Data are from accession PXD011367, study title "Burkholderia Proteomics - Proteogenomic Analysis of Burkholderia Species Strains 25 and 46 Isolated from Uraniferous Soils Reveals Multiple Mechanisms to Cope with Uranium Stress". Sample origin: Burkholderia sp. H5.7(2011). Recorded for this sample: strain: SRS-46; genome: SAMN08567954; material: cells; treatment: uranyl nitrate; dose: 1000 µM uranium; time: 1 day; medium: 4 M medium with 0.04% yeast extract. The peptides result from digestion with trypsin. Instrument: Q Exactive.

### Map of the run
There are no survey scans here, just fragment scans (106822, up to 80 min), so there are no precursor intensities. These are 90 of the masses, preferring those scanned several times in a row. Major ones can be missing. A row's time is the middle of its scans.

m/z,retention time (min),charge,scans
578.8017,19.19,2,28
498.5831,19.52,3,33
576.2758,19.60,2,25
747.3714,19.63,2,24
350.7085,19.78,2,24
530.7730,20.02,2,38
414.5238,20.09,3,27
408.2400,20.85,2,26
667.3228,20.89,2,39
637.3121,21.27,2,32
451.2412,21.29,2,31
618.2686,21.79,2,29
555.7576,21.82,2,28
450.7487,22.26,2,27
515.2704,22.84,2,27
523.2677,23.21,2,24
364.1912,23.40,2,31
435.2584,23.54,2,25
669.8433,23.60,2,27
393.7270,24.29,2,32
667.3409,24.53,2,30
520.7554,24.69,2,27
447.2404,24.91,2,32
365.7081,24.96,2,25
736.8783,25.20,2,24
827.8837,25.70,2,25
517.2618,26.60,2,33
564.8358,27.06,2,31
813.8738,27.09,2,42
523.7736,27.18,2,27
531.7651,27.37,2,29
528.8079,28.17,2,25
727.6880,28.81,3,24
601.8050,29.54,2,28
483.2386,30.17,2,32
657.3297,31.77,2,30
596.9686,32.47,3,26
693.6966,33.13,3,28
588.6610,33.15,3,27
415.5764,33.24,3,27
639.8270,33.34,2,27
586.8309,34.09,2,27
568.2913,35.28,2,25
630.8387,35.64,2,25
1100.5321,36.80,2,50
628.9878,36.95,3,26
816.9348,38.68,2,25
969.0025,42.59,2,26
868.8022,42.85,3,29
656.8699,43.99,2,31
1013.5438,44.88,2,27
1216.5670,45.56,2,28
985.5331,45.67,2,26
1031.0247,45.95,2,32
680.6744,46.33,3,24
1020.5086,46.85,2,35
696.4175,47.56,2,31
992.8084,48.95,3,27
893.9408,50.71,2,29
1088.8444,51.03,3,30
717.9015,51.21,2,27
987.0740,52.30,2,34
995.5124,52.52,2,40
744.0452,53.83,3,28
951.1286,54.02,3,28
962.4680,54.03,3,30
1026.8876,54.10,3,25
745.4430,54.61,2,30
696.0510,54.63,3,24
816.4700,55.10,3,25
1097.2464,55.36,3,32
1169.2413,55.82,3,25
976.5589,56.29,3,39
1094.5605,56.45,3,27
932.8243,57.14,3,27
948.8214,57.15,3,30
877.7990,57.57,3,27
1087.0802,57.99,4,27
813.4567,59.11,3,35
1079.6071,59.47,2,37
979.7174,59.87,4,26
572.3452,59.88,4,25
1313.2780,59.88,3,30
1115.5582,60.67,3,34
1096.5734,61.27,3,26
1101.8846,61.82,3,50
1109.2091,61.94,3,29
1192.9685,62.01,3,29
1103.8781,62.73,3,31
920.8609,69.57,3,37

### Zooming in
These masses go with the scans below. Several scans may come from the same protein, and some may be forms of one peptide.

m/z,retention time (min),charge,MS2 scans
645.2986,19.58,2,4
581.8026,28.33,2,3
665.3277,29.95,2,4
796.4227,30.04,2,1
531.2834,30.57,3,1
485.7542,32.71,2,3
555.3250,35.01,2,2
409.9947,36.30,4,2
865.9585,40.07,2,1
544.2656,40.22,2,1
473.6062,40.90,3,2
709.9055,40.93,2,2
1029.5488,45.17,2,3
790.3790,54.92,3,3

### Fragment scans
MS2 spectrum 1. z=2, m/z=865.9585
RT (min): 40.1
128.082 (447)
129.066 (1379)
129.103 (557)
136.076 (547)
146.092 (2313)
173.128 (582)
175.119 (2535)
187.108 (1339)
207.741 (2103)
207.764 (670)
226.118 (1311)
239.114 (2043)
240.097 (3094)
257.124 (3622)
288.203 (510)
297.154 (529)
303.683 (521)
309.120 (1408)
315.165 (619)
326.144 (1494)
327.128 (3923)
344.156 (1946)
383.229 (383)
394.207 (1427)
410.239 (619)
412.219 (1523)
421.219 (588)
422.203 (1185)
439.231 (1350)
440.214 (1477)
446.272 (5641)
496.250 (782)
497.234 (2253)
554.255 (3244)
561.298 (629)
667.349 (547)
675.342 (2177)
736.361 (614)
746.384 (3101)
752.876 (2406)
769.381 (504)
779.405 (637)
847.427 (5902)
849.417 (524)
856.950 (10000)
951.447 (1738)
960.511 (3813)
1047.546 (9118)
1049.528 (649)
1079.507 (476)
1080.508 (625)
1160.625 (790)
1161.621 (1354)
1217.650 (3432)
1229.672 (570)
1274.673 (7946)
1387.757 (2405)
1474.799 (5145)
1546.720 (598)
Call: QQSLGGLSLTANDGTLR, probability 0.99
Assigned peaks: 175.119 = y1 +R; 288.203 = y2 +L; 446.272 = y4 +GT; 561.298 = y5 +D; 675.342 = y6 +N; 746.384 = y7 +A; 847.427 = y8 +T; 960.511 = y9 +L; 1047.546 = y10 +S; 1160.625 = y11 +L; 1217.650 = y12 +G; 1274.673 = y13 +G; 1387.757 = y14 +L; 1474.799 = y15 +S; 257.124 = b2 +QQ; 344.156 = b3 +S; 239.114 = b2-H2O; 240.097 = b2-NH3; 326.144 = b3-H2O; 327.128 = b3-NH3; 439.231 = b4-H2O; 440.214 = b4-NH3; 496.250 = b5-H2O; 497.234 = b5-NH3; 554.255 = b6-NH3; 856.950 = p-H2O^2+; 315.165 = int(SLGG)

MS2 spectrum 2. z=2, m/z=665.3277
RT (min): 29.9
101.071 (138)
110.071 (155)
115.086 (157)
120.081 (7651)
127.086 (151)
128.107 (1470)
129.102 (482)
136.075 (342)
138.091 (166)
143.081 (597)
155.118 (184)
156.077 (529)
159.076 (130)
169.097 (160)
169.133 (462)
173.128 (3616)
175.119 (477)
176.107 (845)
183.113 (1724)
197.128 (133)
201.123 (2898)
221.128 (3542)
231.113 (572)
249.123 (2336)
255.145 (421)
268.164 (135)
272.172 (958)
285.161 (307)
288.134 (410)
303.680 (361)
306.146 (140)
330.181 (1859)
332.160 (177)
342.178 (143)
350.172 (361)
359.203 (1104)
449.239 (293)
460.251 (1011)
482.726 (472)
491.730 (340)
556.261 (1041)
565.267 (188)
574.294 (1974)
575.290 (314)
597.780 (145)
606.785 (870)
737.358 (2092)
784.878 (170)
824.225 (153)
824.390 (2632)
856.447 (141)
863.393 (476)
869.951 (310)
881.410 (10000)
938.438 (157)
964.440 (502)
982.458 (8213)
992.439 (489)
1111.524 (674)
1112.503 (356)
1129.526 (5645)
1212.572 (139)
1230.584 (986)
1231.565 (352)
Call: VTFTGSYNTSPR, probability 0.99
Assigned peaks: 175.119 = y1 +R; 272.172 = y2 +P; 359.203 = y3 +S; 460.251 = y4 +T; 574.294 = y5 +N; 737.358 = y6 +Y; 824.390 = y7 +S; 881.410 = y8 +G; 982.458 = y9 +T; 491.730 = y9^2+; 1129.526 = y10 +F; 565.267 = y10^2+; 1230.584 = y11 +T; 201.123 = b2 +VT; 449.239 = b4 +FT; 255.145 = y2-NH3; 342.178 = y3-NH3; 863.393 = y8-H2O; 964.440 = y9-H2O; 482.726 = y9-H2O^2+; 1111.524 = y10-H2O; 1112.503 = y10-NH3; 556.261 = y10-H2O^2+; 1212.572 = y11-H2O; 606.785 = y11-H2O^2+; 183.113 = b2-H2O; 330.181 = b3-H2O; 173.128 = a2; 159.076 = int(TG); 221.128 = int(TF-CO); 231.113 = int(TF-H2O); 249.123 = int(TF); 288.134 = int(FTG-H2O); 306.146 = int(FTG); 332.160 = int(TFT-H2O); 350.172 = int(TFT); 120.081 = imm F; 136.075 = imm Y

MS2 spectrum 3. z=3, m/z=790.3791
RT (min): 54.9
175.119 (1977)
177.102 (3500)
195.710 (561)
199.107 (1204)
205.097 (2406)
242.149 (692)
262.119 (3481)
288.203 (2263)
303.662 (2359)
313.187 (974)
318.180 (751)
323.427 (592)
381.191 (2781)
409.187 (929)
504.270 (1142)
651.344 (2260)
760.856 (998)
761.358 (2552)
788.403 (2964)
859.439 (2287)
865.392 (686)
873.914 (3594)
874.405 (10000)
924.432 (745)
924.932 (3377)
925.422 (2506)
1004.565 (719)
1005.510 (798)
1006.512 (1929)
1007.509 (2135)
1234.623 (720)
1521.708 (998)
Call: GFGFITPEGGGDDLFAHFSEIR, probability 0.90 or GFGFITPDAGGDDLFAHFSEIR, probability 0.10
Assigned peaks, taking the likeliest candidate: 175.119 = y1 +R; 288.203 = y2 +I; 504.270 = y4 +SE; 651.344 = y5 +F; 788.403 = y6 +H; 859.439 = y7 +A; 1006.512 = y8 +F; 1234.623 = y10 +DL; 760.856 = y14^2+; 873.914 = y16^2+ +PE; 924.432 = y17^2+ +T; 205.097 = b2 +GF; 262.119 = b3 +G; 409.187 = b4 +F; 865.392 = y16-NH3^2+; 177.102 = a2; 381.191 = a4; 199.107 = int(TP); 318.180 = int(GFI); 1007.509 = y8 isotope

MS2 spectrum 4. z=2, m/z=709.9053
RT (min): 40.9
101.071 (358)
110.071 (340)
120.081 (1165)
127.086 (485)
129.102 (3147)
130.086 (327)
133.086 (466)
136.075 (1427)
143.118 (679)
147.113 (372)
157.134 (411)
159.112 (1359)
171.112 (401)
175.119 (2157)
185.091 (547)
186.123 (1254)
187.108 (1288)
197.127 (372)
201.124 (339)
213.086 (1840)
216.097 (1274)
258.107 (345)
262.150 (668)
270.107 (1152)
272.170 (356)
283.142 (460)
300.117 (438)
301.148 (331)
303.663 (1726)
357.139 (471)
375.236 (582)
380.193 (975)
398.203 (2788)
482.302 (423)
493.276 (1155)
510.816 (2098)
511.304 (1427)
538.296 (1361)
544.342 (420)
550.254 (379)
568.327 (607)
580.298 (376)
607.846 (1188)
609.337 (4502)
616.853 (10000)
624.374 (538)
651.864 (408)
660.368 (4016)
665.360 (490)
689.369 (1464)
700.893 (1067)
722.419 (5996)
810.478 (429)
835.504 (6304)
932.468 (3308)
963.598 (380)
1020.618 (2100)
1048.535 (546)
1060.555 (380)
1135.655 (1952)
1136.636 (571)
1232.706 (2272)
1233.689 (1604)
Call: VSPDGKLLAYISR, probability 0.99
Assigned peaks: 175.119 = y1 +R; 262.150 = y2 +S; 375.236 = y3 +I; 538.296 = y4 +Y; 609.337 = y5 +A; 722.419 = y6 +L; 835.504 = y7 +L; 963.598 = y8 +K; 482.302 = y8^2+; 1020.618 = y9 +G; 510.816 = y9^2+; 1135.655 = y10 +D; 568.327 = y10^2+; 1232.706 = y11 +P; 616.853 = y11^2+; 660.368 = y12^2+ +S; 187.108 = b2 +VS; 810.478 = b8; 607.846 = y11-H2O^2+; 651.864 = y12-NH3^2+; 159.112 = a2; 700.893 = p-H2O^2+; 185.091 = int(SP); 186.123 = int(GK); 201.124 = int(IS); 213.086 = int(PD); 270.107 = int(PDG); 300.117 = int(SPD); 301.148 = int(DGK); 357.139 = int(SPDG); 398.203 = int(PDGK); 624.374 = int(PDGKLL); 136.075 = imm Y

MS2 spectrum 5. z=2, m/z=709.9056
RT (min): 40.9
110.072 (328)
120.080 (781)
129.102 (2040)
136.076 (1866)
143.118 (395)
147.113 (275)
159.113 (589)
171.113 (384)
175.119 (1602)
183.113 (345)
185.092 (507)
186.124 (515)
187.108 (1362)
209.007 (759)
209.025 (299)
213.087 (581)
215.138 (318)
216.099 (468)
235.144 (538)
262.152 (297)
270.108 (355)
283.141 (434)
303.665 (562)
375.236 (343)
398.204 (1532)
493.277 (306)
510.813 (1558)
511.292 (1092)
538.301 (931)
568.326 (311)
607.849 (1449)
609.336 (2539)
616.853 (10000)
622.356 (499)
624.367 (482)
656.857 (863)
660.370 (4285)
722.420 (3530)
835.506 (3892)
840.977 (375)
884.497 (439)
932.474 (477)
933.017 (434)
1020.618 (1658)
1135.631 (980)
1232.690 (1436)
Same precursor as scan 4 and at about the same time. The peaks in common include scan 4's y6, y7, y9, y9^2+, y10^2+, y11, y11^2+ and y12^2+.
Call: VSPDGKLLAYISR, probability 0.99
Assigned peaks: 175.119 = y1 +R; 262.152 = y2 +S; 375.236 = y3 +I; 538.301 = y4 +Y; 609.336 = y5 +A; 722.420 = y6 +L; 835.506 = y7 +L; 1020.618 = y9 +GK; 510.813 = y9^2+; 568.326 = y10^2+ +D; 1232.690 = y11 +P; 616.853 = y11^2+; 660.370 = y12^2+ +S; 187.108 = b2 +VS; 607.849 = y11-H2O^2+; 159.113 = a2; 185.092 = int(SP); 186.124 = int(GK); 213.087 = int(PD); 270.108 = int(PDG); 398.204 = int(PDGK); 511.292 = int(PDGKL); 624.367 = int(PDGKLL); 136.076 = imm Y

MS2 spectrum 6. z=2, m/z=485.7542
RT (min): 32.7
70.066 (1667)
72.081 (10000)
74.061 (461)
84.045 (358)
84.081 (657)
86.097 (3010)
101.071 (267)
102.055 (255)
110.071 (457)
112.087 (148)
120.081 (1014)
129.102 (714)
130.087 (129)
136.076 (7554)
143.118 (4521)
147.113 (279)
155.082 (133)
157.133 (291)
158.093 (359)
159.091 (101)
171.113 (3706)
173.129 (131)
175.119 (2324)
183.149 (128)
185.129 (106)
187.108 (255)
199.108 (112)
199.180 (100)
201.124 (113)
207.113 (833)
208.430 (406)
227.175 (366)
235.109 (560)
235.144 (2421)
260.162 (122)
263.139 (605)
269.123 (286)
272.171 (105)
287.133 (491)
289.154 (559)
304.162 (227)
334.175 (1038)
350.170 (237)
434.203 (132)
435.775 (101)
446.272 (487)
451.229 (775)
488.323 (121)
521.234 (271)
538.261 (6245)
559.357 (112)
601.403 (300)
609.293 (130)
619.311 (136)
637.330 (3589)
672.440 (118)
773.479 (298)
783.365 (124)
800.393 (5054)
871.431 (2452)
Call: VAYVSFER, probability 0.99
Assigned peaks: 175.119 = y1 +R; 304.162 = y2 +E; 451.229 = y3 +F; 538.261 = y4 +S; 637.330 = y5 +V; 800.393 = y6 +Y; 871.431 = y7 +A; 171.113 = b2 +VA; 334.175 = b3 +Y; 158.093 = y1-NH3; 287.133 = y2-NH3; 434.203 = y3-NH3; 521.234 = y4-NH3; 783.365 = y6-NH3; 143.118 = a2; 187.108 = int(VS); 207.113 = int(AY-CO); 235.109 = int(AY); 235.144 = int(YV-CO); 263.139 = int(YV); 350.170 = int(YVS); 72.081 = imm V; 84.045 = imm E-H2O; 102.055 = imm E; 112.087 = imm R-NH3; 120.081 = imm F; 136.076 = imm Y

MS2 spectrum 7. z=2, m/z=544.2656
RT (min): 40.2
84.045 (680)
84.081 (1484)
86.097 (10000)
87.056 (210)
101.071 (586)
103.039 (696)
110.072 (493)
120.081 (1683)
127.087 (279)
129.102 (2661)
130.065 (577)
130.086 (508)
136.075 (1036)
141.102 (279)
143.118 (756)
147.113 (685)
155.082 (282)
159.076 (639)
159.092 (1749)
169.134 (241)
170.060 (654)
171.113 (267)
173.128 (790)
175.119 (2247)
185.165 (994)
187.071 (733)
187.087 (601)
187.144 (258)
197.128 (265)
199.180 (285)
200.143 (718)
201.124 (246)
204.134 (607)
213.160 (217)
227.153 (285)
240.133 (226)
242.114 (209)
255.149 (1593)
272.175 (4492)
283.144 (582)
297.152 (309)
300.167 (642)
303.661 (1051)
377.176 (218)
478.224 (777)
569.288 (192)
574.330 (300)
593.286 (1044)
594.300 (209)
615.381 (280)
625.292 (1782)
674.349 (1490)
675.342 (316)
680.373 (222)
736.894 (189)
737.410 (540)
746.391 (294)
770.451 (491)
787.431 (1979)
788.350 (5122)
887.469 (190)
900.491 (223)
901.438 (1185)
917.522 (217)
Call: WIYFTSDR, probability 0.99
Assigned peaks: 175.119 = y1 +R; 377.176 = y3 +SD; 478.224 = y4 +T; 625.292 = y5 +F; 788.350 = y6 +Y; 901.438 = y7 +I; 300.167 = b2 +WI; 272.175 = a2; 86.097 = imm L/I; 120.081 = imm F; 136.075 = imm Y; 159.092 = imm W

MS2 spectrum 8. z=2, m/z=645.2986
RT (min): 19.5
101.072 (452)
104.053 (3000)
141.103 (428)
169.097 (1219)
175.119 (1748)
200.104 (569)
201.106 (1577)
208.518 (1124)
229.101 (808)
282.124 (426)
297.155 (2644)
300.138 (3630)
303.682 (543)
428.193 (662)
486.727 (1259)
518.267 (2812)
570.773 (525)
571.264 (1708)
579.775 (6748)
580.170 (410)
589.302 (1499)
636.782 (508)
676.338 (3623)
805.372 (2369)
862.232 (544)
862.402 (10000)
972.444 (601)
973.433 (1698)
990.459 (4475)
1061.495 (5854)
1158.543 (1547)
Call: MPAQGESAGSAQR, probability 0.99
Assigned peaks: 175.119 = y1 +R; 518.267 = y5; 589.302 = y6 +A; 676.338 = y7 +S; 805.372 = y8 +E; 862.402 = y9 +G; 990.459 = y10 +Q; 1061.495 = y11 +A; 1158.543 = y12 +P; 579.775 = y12^2+; 229.101 = b2 +MP; 300.138 = b3 +A; 428.193 = b4 +Q; 972.444 = y10-H2O; 973.433 = y10-NH3; 486.727 = y10-H2O^2+; 570.773 = y12-H2O^2+; 571.264 = y12-NH3^2+; 282.124 = b3-H2O; 201.106 = a2; 636.782 = p-NH3^2+; 141.103 = int(PA-CO); 169.097 = int(PA); 200.104 = int(AQ); 297.155 = int(PAQ); 101.072 = imm Q; 104.053 = imm M

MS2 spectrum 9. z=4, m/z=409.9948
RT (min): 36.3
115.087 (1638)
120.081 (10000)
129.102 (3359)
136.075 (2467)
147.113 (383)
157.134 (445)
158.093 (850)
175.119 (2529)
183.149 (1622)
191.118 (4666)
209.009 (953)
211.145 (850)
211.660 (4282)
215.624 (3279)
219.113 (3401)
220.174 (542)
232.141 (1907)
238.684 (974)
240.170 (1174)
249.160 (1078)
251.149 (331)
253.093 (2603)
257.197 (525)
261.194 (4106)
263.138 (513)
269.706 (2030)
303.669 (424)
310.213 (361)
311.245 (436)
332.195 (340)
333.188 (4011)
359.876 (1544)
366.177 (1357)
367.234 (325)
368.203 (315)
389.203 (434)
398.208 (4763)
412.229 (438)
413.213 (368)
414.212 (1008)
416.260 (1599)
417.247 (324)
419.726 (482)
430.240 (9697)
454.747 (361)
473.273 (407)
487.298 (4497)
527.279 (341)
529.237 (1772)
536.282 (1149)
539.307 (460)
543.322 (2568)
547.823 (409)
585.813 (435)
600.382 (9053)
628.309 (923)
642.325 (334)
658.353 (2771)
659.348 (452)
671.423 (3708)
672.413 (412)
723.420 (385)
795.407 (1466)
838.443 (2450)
Call: KKPIVYIHDLPTGR, probability 0.99
Assigned peaks: 175.119 = y1 +R; 232.141 = y2 +G; 333.188 = y3 +T; 430.240 = y4 +P; 215.624 = y4^2+; 543.322 = y5 +L; 658.353 = y6 +D; 795.407 = y7 +H; 398.208 = y7^2+; 454.747 = y8^2+ +I; 536.282 = y9^2+ +Y; 585.813 = y10^2+ +V; 257.197 = b2 +KK; 129.102 = b2^2+; 547.823 = b9^2+; 158.093 = y1-NH3; 412.229 = y4-H2O; 413.213 = y4-NH3; 389.203 = y7-H2O^2+; 527.279 = y9-H2O^2+; 240.170 = b2-NH3; 539.307 = b9-NH3^2+; 723.420 = b13-NH3^2+; 310.213 = int(PIV); 366.177 = int(IHD); 414.212 = int(YIH); 473.273 = int(PIVY); 529.237 = int(YIHD); 136.075 = imm Y

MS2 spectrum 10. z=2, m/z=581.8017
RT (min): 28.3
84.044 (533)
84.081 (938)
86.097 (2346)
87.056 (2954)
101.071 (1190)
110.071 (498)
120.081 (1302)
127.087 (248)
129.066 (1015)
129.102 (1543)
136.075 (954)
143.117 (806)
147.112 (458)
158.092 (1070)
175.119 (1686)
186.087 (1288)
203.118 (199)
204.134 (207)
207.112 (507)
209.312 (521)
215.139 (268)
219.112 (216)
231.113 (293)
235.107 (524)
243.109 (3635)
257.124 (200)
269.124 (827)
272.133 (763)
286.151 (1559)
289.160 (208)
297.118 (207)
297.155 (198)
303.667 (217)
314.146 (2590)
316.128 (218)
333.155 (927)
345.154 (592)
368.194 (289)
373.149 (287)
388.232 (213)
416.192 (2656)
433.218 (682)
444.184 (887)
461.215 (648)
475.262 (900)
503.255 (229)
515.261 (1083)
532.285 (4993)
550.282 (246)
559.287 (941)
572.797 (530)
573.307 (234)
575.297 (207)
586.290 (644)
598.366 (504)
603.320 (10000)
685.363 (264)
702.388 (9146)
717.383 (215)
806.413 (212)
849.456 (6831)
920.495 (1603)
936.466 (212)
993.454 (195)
Call: GANAFVAGSVNR, probability 0.99
Assigned peaks: 175.119 = y1 +R; 289.160 = y2 +N; 388.232 = y3 +V; 475.262 = y4 +S; 532.285 = y5 +G; 603.320 = y6 +A; 702.388 = y7 +V; 849.456 = y8 +F; 920.495 = y9 +A; 129.066 = b2 +GA; 243.109 = b3 +N; 314.146 = b4 +A; 461.215 = b5 +F; 158.092 = y1-NH3; 272.133 = y2-NH3; 515.261 = y5-NH3; 586.290 = y6-NH3; 685.363 = y7-NH3; 297.118 = b4-NH3; 444.184 = b5-NH3; 101.071 = a2; 286.151 = a4; 433.218 = a5; 572.797 = p-H2O^2+; 186.087 = int(AN); 219.112 = int(AF); 257.124 = int(ANA); 333.155 = int(NAF); 87.056 = imm N; 120.081 = imm F

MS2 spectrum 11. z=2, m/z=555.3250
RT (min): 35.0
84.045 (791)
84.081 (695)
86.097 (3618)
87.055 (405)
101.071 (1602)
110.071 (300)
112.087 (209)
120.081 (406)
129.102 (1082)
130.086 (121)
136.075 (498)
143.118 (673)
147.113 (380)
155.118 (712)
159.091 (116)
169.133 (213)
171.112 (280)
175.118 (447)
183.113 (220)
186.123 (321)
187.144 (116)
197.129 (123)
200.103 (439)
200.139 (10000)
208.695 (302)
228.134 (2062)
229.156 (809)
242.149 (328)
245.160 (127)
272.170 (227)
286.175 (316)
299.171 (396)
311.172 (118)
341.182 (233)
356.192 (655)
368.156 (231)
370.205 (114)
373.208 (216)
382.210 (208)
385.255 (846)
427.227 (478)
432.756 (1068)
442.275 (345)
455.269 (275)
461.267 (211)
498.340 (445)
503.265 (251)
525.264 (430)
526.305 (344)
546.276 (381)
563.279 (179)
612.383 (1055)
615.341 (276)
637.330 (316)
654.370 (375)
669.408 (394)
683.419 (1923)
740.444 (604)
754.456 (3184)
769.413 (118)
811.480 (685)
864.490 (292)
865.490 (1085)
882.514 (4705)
Call: [+57.0215]-GLQAANIRPL, probability 0.65 or another sequence or form, probability 0.35
Assigned peaks: 229.156 = y2 +PL; 385.255 = y3 +R; 498.340 = y4 +I; 612.383 = y5 +N; 683.419 = y6 +A; 754.456 = y7 +A; 882.514 = y8 +Q; 228.134 = b2 +[+57.0215]-GL; 356.192 = b3 +Q; 427.227 = b4 +A; 865.490 = y8-NH3; 87.055 = a1; 200.139 = a2; 200.103 = int(QA); 242.149 = int(LQ); 299.171 = int(ANI); 370.205 = int(AANI); 455.269 = int(ANIR); 84.045 = imm Q-NH3; 86.097 = imm L/I; 101.071 = imm Q; 112.087 = imm R-NH3

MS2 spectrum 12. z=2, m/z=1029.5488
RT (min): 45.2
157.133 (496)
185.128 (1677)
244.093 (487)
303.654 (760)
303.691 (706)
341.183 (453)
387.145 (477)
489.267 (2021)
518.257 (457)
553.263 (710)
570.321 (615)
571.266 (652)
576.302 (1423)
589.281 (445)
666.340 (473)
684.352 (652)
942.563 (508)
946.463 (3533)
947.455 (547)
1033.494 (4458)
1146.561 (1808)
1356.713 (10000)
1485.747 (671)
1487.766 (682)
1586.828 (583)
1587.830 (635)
Call: IALSSTEPIISPSWSPSGTK, probability 0.90
Assigned peaks: 489.267 = y5; 576.302 = y6 +S; 946.463 = y9 +PSW; 1033.494 = y10 +S; 1356.713 = y13 +PII; 1485.747 = y14 +E; 185.128 = b2 +IA; 684.352 = b7-H2O; 157.133 = a2

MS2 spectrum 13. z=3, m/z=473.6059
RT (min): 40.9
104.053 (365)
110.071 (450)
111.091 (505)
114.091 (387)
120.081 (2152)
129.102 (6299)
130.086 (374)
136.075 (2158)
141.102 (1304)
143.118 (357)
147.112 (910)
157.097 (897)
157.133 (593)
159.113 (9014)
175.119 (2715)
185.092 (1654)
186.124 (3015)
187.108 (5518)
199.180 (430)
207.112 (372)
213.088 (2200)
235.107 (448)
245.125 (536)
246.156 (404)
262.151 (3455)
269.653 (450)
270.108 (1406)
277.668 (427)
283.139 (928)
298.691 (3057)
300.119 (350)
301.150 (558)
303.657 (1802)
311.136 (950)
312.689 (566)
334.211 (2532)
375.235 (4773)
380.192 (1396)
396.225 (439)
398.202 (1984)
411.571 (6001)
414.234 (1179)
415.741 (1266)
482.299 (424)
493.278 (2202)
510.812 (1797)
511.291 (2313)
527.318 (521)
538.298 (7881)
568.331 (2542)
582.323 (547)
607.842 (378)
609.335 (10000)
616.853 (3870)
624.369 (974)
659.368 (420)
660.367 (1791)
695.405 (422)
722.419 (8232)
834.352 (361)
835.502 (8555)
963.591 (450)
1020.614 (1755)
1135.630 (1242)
Same neutral mass as scan 4, at another charge and at about the same time. Shared peaks include that scan's y7, y8, y8^2+, y9, y9^2+, y10^2+, y11^2+ and y12^2+.
Call: VSPDGKLLAYISR, probability 0.99
Assigned peaks: 175.119 = y1 +R; 262.151 = y2 +S; 375.235 = y3 +I; 538.298 = y4 +Y; 269.653 = y4^2+; 609.335 = y5 +A; 722.419 = y6 +L; 835.502 = y7 +L; 963.591 = y8 +K; 482.299 = y8^2+; 1020.614 = y9 +G; 510.812 = y9^2+; 568.331 = y10^2+ +D; 616.853 = y11^2+ +P; 411.571 = y11^3+; 660.367 = y12^2+ +S; 187.108 = b2 +VS; 245.125 = y2-NH3; 607.842 = y11-H2O^2+; 159.113 = a2; 157.097 = int(SP-CO); 185.092 = int(SP); 186.124 = int(GK); 207.112 = int(AY-CO); 213.088 = int(PD); 235.107 = int(AY); 270.108 = int(PDG); 300.119 = int(SPD); 301.150 = int(DGK); 398.202 = int(PDGK); 414.234 = int(DGKL); 624.369 = int(PDGKLL); 136.075 = imm Y

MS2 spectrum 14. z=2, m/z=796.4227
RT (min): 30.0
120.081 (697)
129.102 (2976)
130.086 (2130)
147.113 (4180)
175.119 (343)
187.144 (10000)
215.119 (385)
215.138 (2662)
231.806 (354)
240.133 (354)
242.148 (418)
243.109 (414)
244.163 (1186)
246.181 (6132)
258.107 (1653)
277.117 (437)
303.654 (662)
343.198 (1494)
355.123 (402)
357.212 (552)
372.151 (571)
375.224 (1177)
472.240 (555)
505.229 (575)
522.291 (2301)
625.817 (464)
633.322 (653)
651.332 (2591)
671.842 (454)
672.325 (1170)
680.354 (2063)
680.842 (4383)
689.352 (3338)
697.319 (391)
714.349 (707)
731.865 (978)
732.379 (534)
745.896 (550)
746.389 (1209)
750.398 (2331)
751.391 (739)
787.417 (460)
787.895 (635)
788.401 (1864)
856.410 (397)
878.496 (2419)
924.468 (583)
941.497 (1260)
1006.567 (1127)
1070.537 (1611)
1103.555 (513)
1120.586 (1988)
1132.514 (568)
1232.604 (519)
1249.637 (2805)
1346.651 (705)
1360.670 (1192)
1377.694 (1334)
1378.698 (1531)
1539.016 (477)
Call: TLQENQKVEFEVK, probability 0.99
Assigned peaks: 147.113 = y1 +K; 246.181 = y2 +V; 375.224 = y3 +E; 522.291 = y4 +F; 651.332 = y5 +E; 750.398 = y6 +V; 878.496 = y7 +K; 1006.567 = y8 +Q; 1120.586 = y9 +N; 1249.637 = y10 +E; 1377.694 = y11 +Q; 689.352 = y11^2+; 745.896 = y12^2+ +L; 215.138 = b2 +TL; 343.198 = b3 +Q; 472.240 = b4 +E; 714.349 = b6 +NQ; 941.497 = b8 +KV; 1070.537 = b9 +E; 1346.651 = b11 +FE; 129.102 = y1-H2O; 130.086 = y1-NH3; 357.212 = y3-H2O; 633.322 = y5-H2O; 732.379 = y6-H2O; 1103.555 = y9-NH3; 1232.604 = y10-NH3; 1360.670 = y11-NH3; 680.354 = y11-H2O^2+; 680.842 = y11-NH3^2+; 697.319 = b6-NH3; 924.468 = b8-NH3; 187.144 = a2; 787.417 = p-H2O^2+; 787.895 = p-NH3^2+; 242.148 = int(LQ); 243.109 = int(NQ); 258.107 = int(QE); 277.117 = int(EF); 372.151 = int(QEN); 505.229 = int(VEFE); 120.081 = imm F; 1378.698 = y11 isotope

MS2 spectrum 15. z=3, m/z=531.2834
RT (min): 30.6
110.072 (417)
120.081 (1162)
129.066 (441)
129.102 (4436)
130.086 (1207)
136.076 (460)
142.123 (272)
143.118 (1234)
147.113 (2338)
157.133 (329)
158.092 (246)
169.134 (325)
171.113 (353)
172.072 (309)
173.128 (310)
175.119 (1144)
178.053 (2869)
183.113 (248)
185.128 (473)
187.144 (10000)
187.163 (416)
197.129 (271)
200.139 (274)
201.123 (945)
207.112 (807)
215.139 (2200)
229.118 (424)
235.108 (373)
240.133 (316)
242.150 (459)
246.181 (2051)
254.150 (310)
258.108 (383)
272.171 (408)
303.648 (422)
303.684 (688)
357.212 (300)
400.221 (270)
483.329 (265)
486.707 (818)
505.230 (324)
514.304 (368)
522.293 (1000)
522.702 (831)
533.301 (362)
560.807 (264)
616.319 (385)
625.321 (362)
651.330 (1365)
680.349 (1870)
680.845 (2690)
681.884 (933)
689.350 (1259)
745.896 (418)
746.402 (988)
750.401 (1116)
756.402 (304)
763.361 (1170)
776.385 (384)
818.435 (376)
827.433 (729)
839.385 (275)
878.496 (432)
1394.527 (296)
The same neutral mass as scan 14, in a different charge state. The peaks in common include scan 14's y1, y2, y4, y5, y6, y7, y11^2+ and y12^2+.
Call: TLQENQKVEFEVK, probability 0.99
Assigned peaks: 147.113 = y1 +K; 246.181 = y2 +V; 522.293 = y4 +FE; 651.330 = y5 +E; 750.401 = y6 +V; 878.496 = y7 +K; 560.807 = y9^2+ +NQ; 625.321 = y10^2+ +E; 689.350 = y11^2+ +Q; 745.896 = y12^2+ +L; 215.139 = b2 +TL; 129.102 = y1-H2O; 130.086 = y1-NH3; 357.212 = y3-H2O; 616.319 = y10-H2O^2+; 680.349 = y11-H2O^2+; 680.845 = y11-NH3^2+; 197.129 = b2-H2O; 187.144 = a2; 201.123 = int(VE-CO); 229.118 = int(VE); 242.150 = int(LQ); 258.108 = int(QE); 505.230 = int(VEFE); 120.081 = imm F

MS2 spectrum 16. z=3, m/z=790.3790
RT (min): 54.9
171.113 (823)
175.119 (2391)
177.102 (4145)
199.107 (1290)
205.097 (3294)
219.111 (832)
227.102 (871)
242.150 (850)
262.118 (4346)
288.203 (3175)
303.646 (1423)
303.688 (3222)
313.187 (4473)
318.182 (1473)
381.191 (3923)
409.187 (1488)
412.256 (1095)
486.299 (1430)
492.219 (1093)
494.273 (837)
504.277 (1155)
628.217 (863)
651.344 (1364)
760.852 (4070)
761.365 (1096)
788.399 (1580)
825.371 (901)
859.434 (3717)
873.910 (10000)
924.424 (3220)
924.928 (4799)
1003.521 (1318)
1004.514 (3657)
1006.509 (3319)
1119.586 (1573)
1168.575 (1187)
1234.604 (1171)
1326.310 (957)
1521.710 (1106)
The same precursor as scan 3 and at about the same time. Shared peaks include that scan's y5, y6, y7, y8, y10, y14^2+, y16^2+ and y17^2+.
Call: GFGFITPEGGGDDLFAHFSEIR, probability 0.90 or GFGFITPDAGGDDLFAHFSEIR, probability 0.05
Assigned peaks, taking the likeliest candidate: 175.119 = y1 +R; 288.203 = y2 +I; 504.277 = y4 +SE; 651.344 = y5 +F; 788.399 = y6 +H; 859.434 = y7 +A; 1006.509 = y8 +F; 1119.586 = y9 +L; 1234.604 = y10 +D; 760.852 = y14^2+; 825.371 = y15^2+ +E; 873.910 = y16^2+ +P; 924.424 = y17^2+ +T; 205.097 = b2 +GF; 262.118 = b3 +G; 409.187 = b4 +F; 177.102 = a2; 381.191 = a4; 171.113 = int(TP-CO); 199.107 = int(TP); 219.111 = int(FA); 227.102 = int(PE); 318.182 = int(GFI); 924.928 = y17^2+ isotope

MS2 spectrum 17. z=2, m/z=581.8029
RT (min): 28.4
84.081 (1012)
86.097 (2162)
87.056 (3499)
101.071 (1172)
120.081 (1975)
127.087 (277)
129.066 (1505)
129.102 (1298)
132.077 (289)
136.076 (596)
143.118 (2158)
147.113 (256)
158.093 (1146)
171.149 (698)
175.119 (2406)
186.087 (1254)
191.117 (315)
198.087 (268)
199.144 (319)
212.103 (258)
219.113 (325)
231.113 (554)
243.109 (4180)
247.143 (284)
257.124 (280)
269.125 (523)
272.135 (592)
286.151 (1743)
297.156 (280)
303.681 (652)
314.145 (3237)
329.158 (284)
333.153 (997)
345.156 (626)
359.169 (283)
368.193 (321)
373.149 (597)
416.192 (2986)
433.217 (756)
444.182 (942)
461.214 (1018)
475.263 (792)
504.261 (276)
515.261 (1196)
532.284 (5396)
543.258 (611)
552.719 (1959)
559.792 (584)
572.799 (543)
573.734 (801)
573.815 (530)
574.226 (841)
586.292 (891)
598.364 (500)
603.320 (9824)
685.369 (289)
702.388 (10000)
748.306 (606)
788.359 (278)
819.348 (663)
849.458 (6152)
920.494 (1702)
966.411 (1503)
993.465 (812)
The same precursor as scan 10 and at about the same time. Recurring here: scan 10's b5, y1, y4, y5, y6, y7, y8 and y9.
Call: GANAFVAGSVNR, probability 0.99
Assigned peaks: 175.119 = y1 +R; 475.263 = y4 +SVN; 532.284 = y5 +G; 603.320 = y6 +A; 702.388 = y7 +V; 849.458 = y8 +F; 920.494 = y9 +A; 129.066 = b2 +GA; 243.109 = b3 +N; 314.145 = b4 +A; 461.214 = b5 +F; 158.093 = y1-NH3; 272.135 = y2-NH3; 515.261 = y5-NH3; 586.292 = y6-NH3; 685.369 = y7-NH3; 543.258 = b6-NH3; 101.071 = a2; 286.151 = a4; 433.217 = a5; 572.799 = p-H2O^2+; 186.087 = int(AN); 191.117 = int(AF-CO); 219.113 = int(AF); 247.143 = int(FV); 257.124 = int(ANA); 333.153 = int(NAF); 87.056 = imm N; 120.081 = imm F

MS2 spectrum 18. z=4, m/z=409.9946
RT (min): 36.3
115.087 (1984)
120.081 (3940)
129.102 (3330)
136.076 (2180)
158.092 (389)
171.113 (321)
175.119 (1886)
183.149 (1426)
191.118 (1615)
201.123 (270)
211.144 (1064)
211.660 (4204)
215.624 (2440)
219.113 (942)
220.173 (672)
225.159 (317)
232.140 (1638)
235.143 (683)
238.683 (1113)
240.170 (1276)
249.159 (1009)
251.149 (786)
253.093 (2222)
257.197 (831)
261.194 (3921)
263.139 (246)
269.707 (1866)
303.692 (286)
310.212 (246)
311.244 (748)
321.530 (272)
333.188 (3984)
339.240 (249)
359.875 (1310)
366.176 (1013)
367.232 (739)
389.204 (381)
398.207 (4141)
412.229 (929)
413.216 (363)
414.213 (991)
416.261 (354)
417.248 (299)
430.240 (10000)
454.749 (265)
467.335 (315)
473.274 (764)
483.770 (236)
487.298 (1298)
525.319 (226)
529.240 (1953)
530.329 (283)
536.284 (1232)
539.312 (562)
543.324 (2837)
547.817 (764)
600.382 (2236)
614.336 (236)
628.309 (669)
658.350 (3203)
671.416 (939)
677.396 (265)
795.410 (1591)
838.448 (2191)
Same precursor as scan 9 and at about the same time. Recurring here: scan 9's y4, y4^2+, y5, y6, y7, y7^2+, y8^2+ and y9^2+.
Call: KKPIVYIHDLPTGR, probability 0.99
Assigned peaks: 175.119 = y1 +R; 232.140 = y2 +G; 333.188 = y3 +T; 430.240 = y4 +P; 215.624 = y4^2+; 543.324 = y5 +L; 658.350 = y6 +D; 795.410 = y7 +H; 398.207 = y7^2+; 454.749 = y8^2+ +I; 536.284 = y9^2+ +Y; 257.197 = b2 +KK; 129.102 = b2^2+; 467.335 = b4 +PI; 547.817 = b9^2+; 158.092 = y1-NH3; 412.229 = y4-H2O; 413.216 = y4-NH3; 525.319 = y5-H2O; 389.204 = y7-H2O^2+; 240.170 = b2-NH3; 539.312 = b9-NH3^2+; 183.149 = int(PI-CO); 211.144 = int(PI); 235.143 = int(VY-CO); 251.149 = int(IH); 253.093 = int(HD); 263.139 = int(VY); 310.212 = int(PIV); 339.240 = int(KPI); 366.176 = int(IHD); 414.213 = int(YIH); 473.274 = int(PIVY); 529.240 = int(YIHD); 136.076 = imm Y

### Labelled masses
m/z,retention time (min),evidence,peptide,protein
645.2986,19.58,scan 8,MPAQGESAGSAQR,a variant or close relative of tolB
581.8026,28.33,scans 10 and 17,GANAFVAGSVNR,tolB
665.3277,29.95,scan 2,VTFTGSYNTSPR,tolB
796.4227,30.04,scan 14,TLQENQKVEFEVK,Cold shock-like protein CspA (A0A105B569)
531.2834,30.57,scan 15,TLQENQKVEFEVK,Cold shock-like protein CspA (A0A105B569)
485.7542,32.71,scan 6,VAYVSFER,tolB
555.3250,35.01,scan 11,[+57.0215]-GLQAANIRPL (uncertain),"Cold shock-like protein CspA (A0A105B569), if the peptide is right"
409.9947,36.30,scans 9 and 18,KKPIVYIHDLPTGR,tolB
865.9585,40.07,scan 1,QQSLGGLSLTANDGTLR,a variant or close relative of tolB
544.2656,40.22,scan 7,WIYFTSDR,tolB
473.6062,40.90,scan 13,VSPDGKLLAYISR,a variant or close relative of tolB
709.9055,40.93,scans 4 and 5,VSPDGKLLAYISR,a variant or close relative of tolB
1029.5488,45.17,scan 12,IALSSTEPIISPSWSPSGTK,tolB
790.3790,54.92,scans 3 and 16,GFGFITPEGGGDDLFAHFSEIR,Cold shock-like protein CspA (A0A105B569)

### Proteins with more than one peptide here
- Scans 1, 2, 4, 5, 6, 7, 8, 9, 10, 12, 13, 17 and 18: 9 peptides of Tol-Pal system protein TolB (tolB, A0AAQ0JI00, Burkholderia cepacia) or of its close relatives.
- Scans 3, 14, 15 and 16: 2 peptides of Cold shock-like protein CspA (BGV66_21030, A0A105B569, Burkholderia ubonensis). These scans cover residues 14-35 and 41-53 of its 67 residues. Scan 11 may belong here too.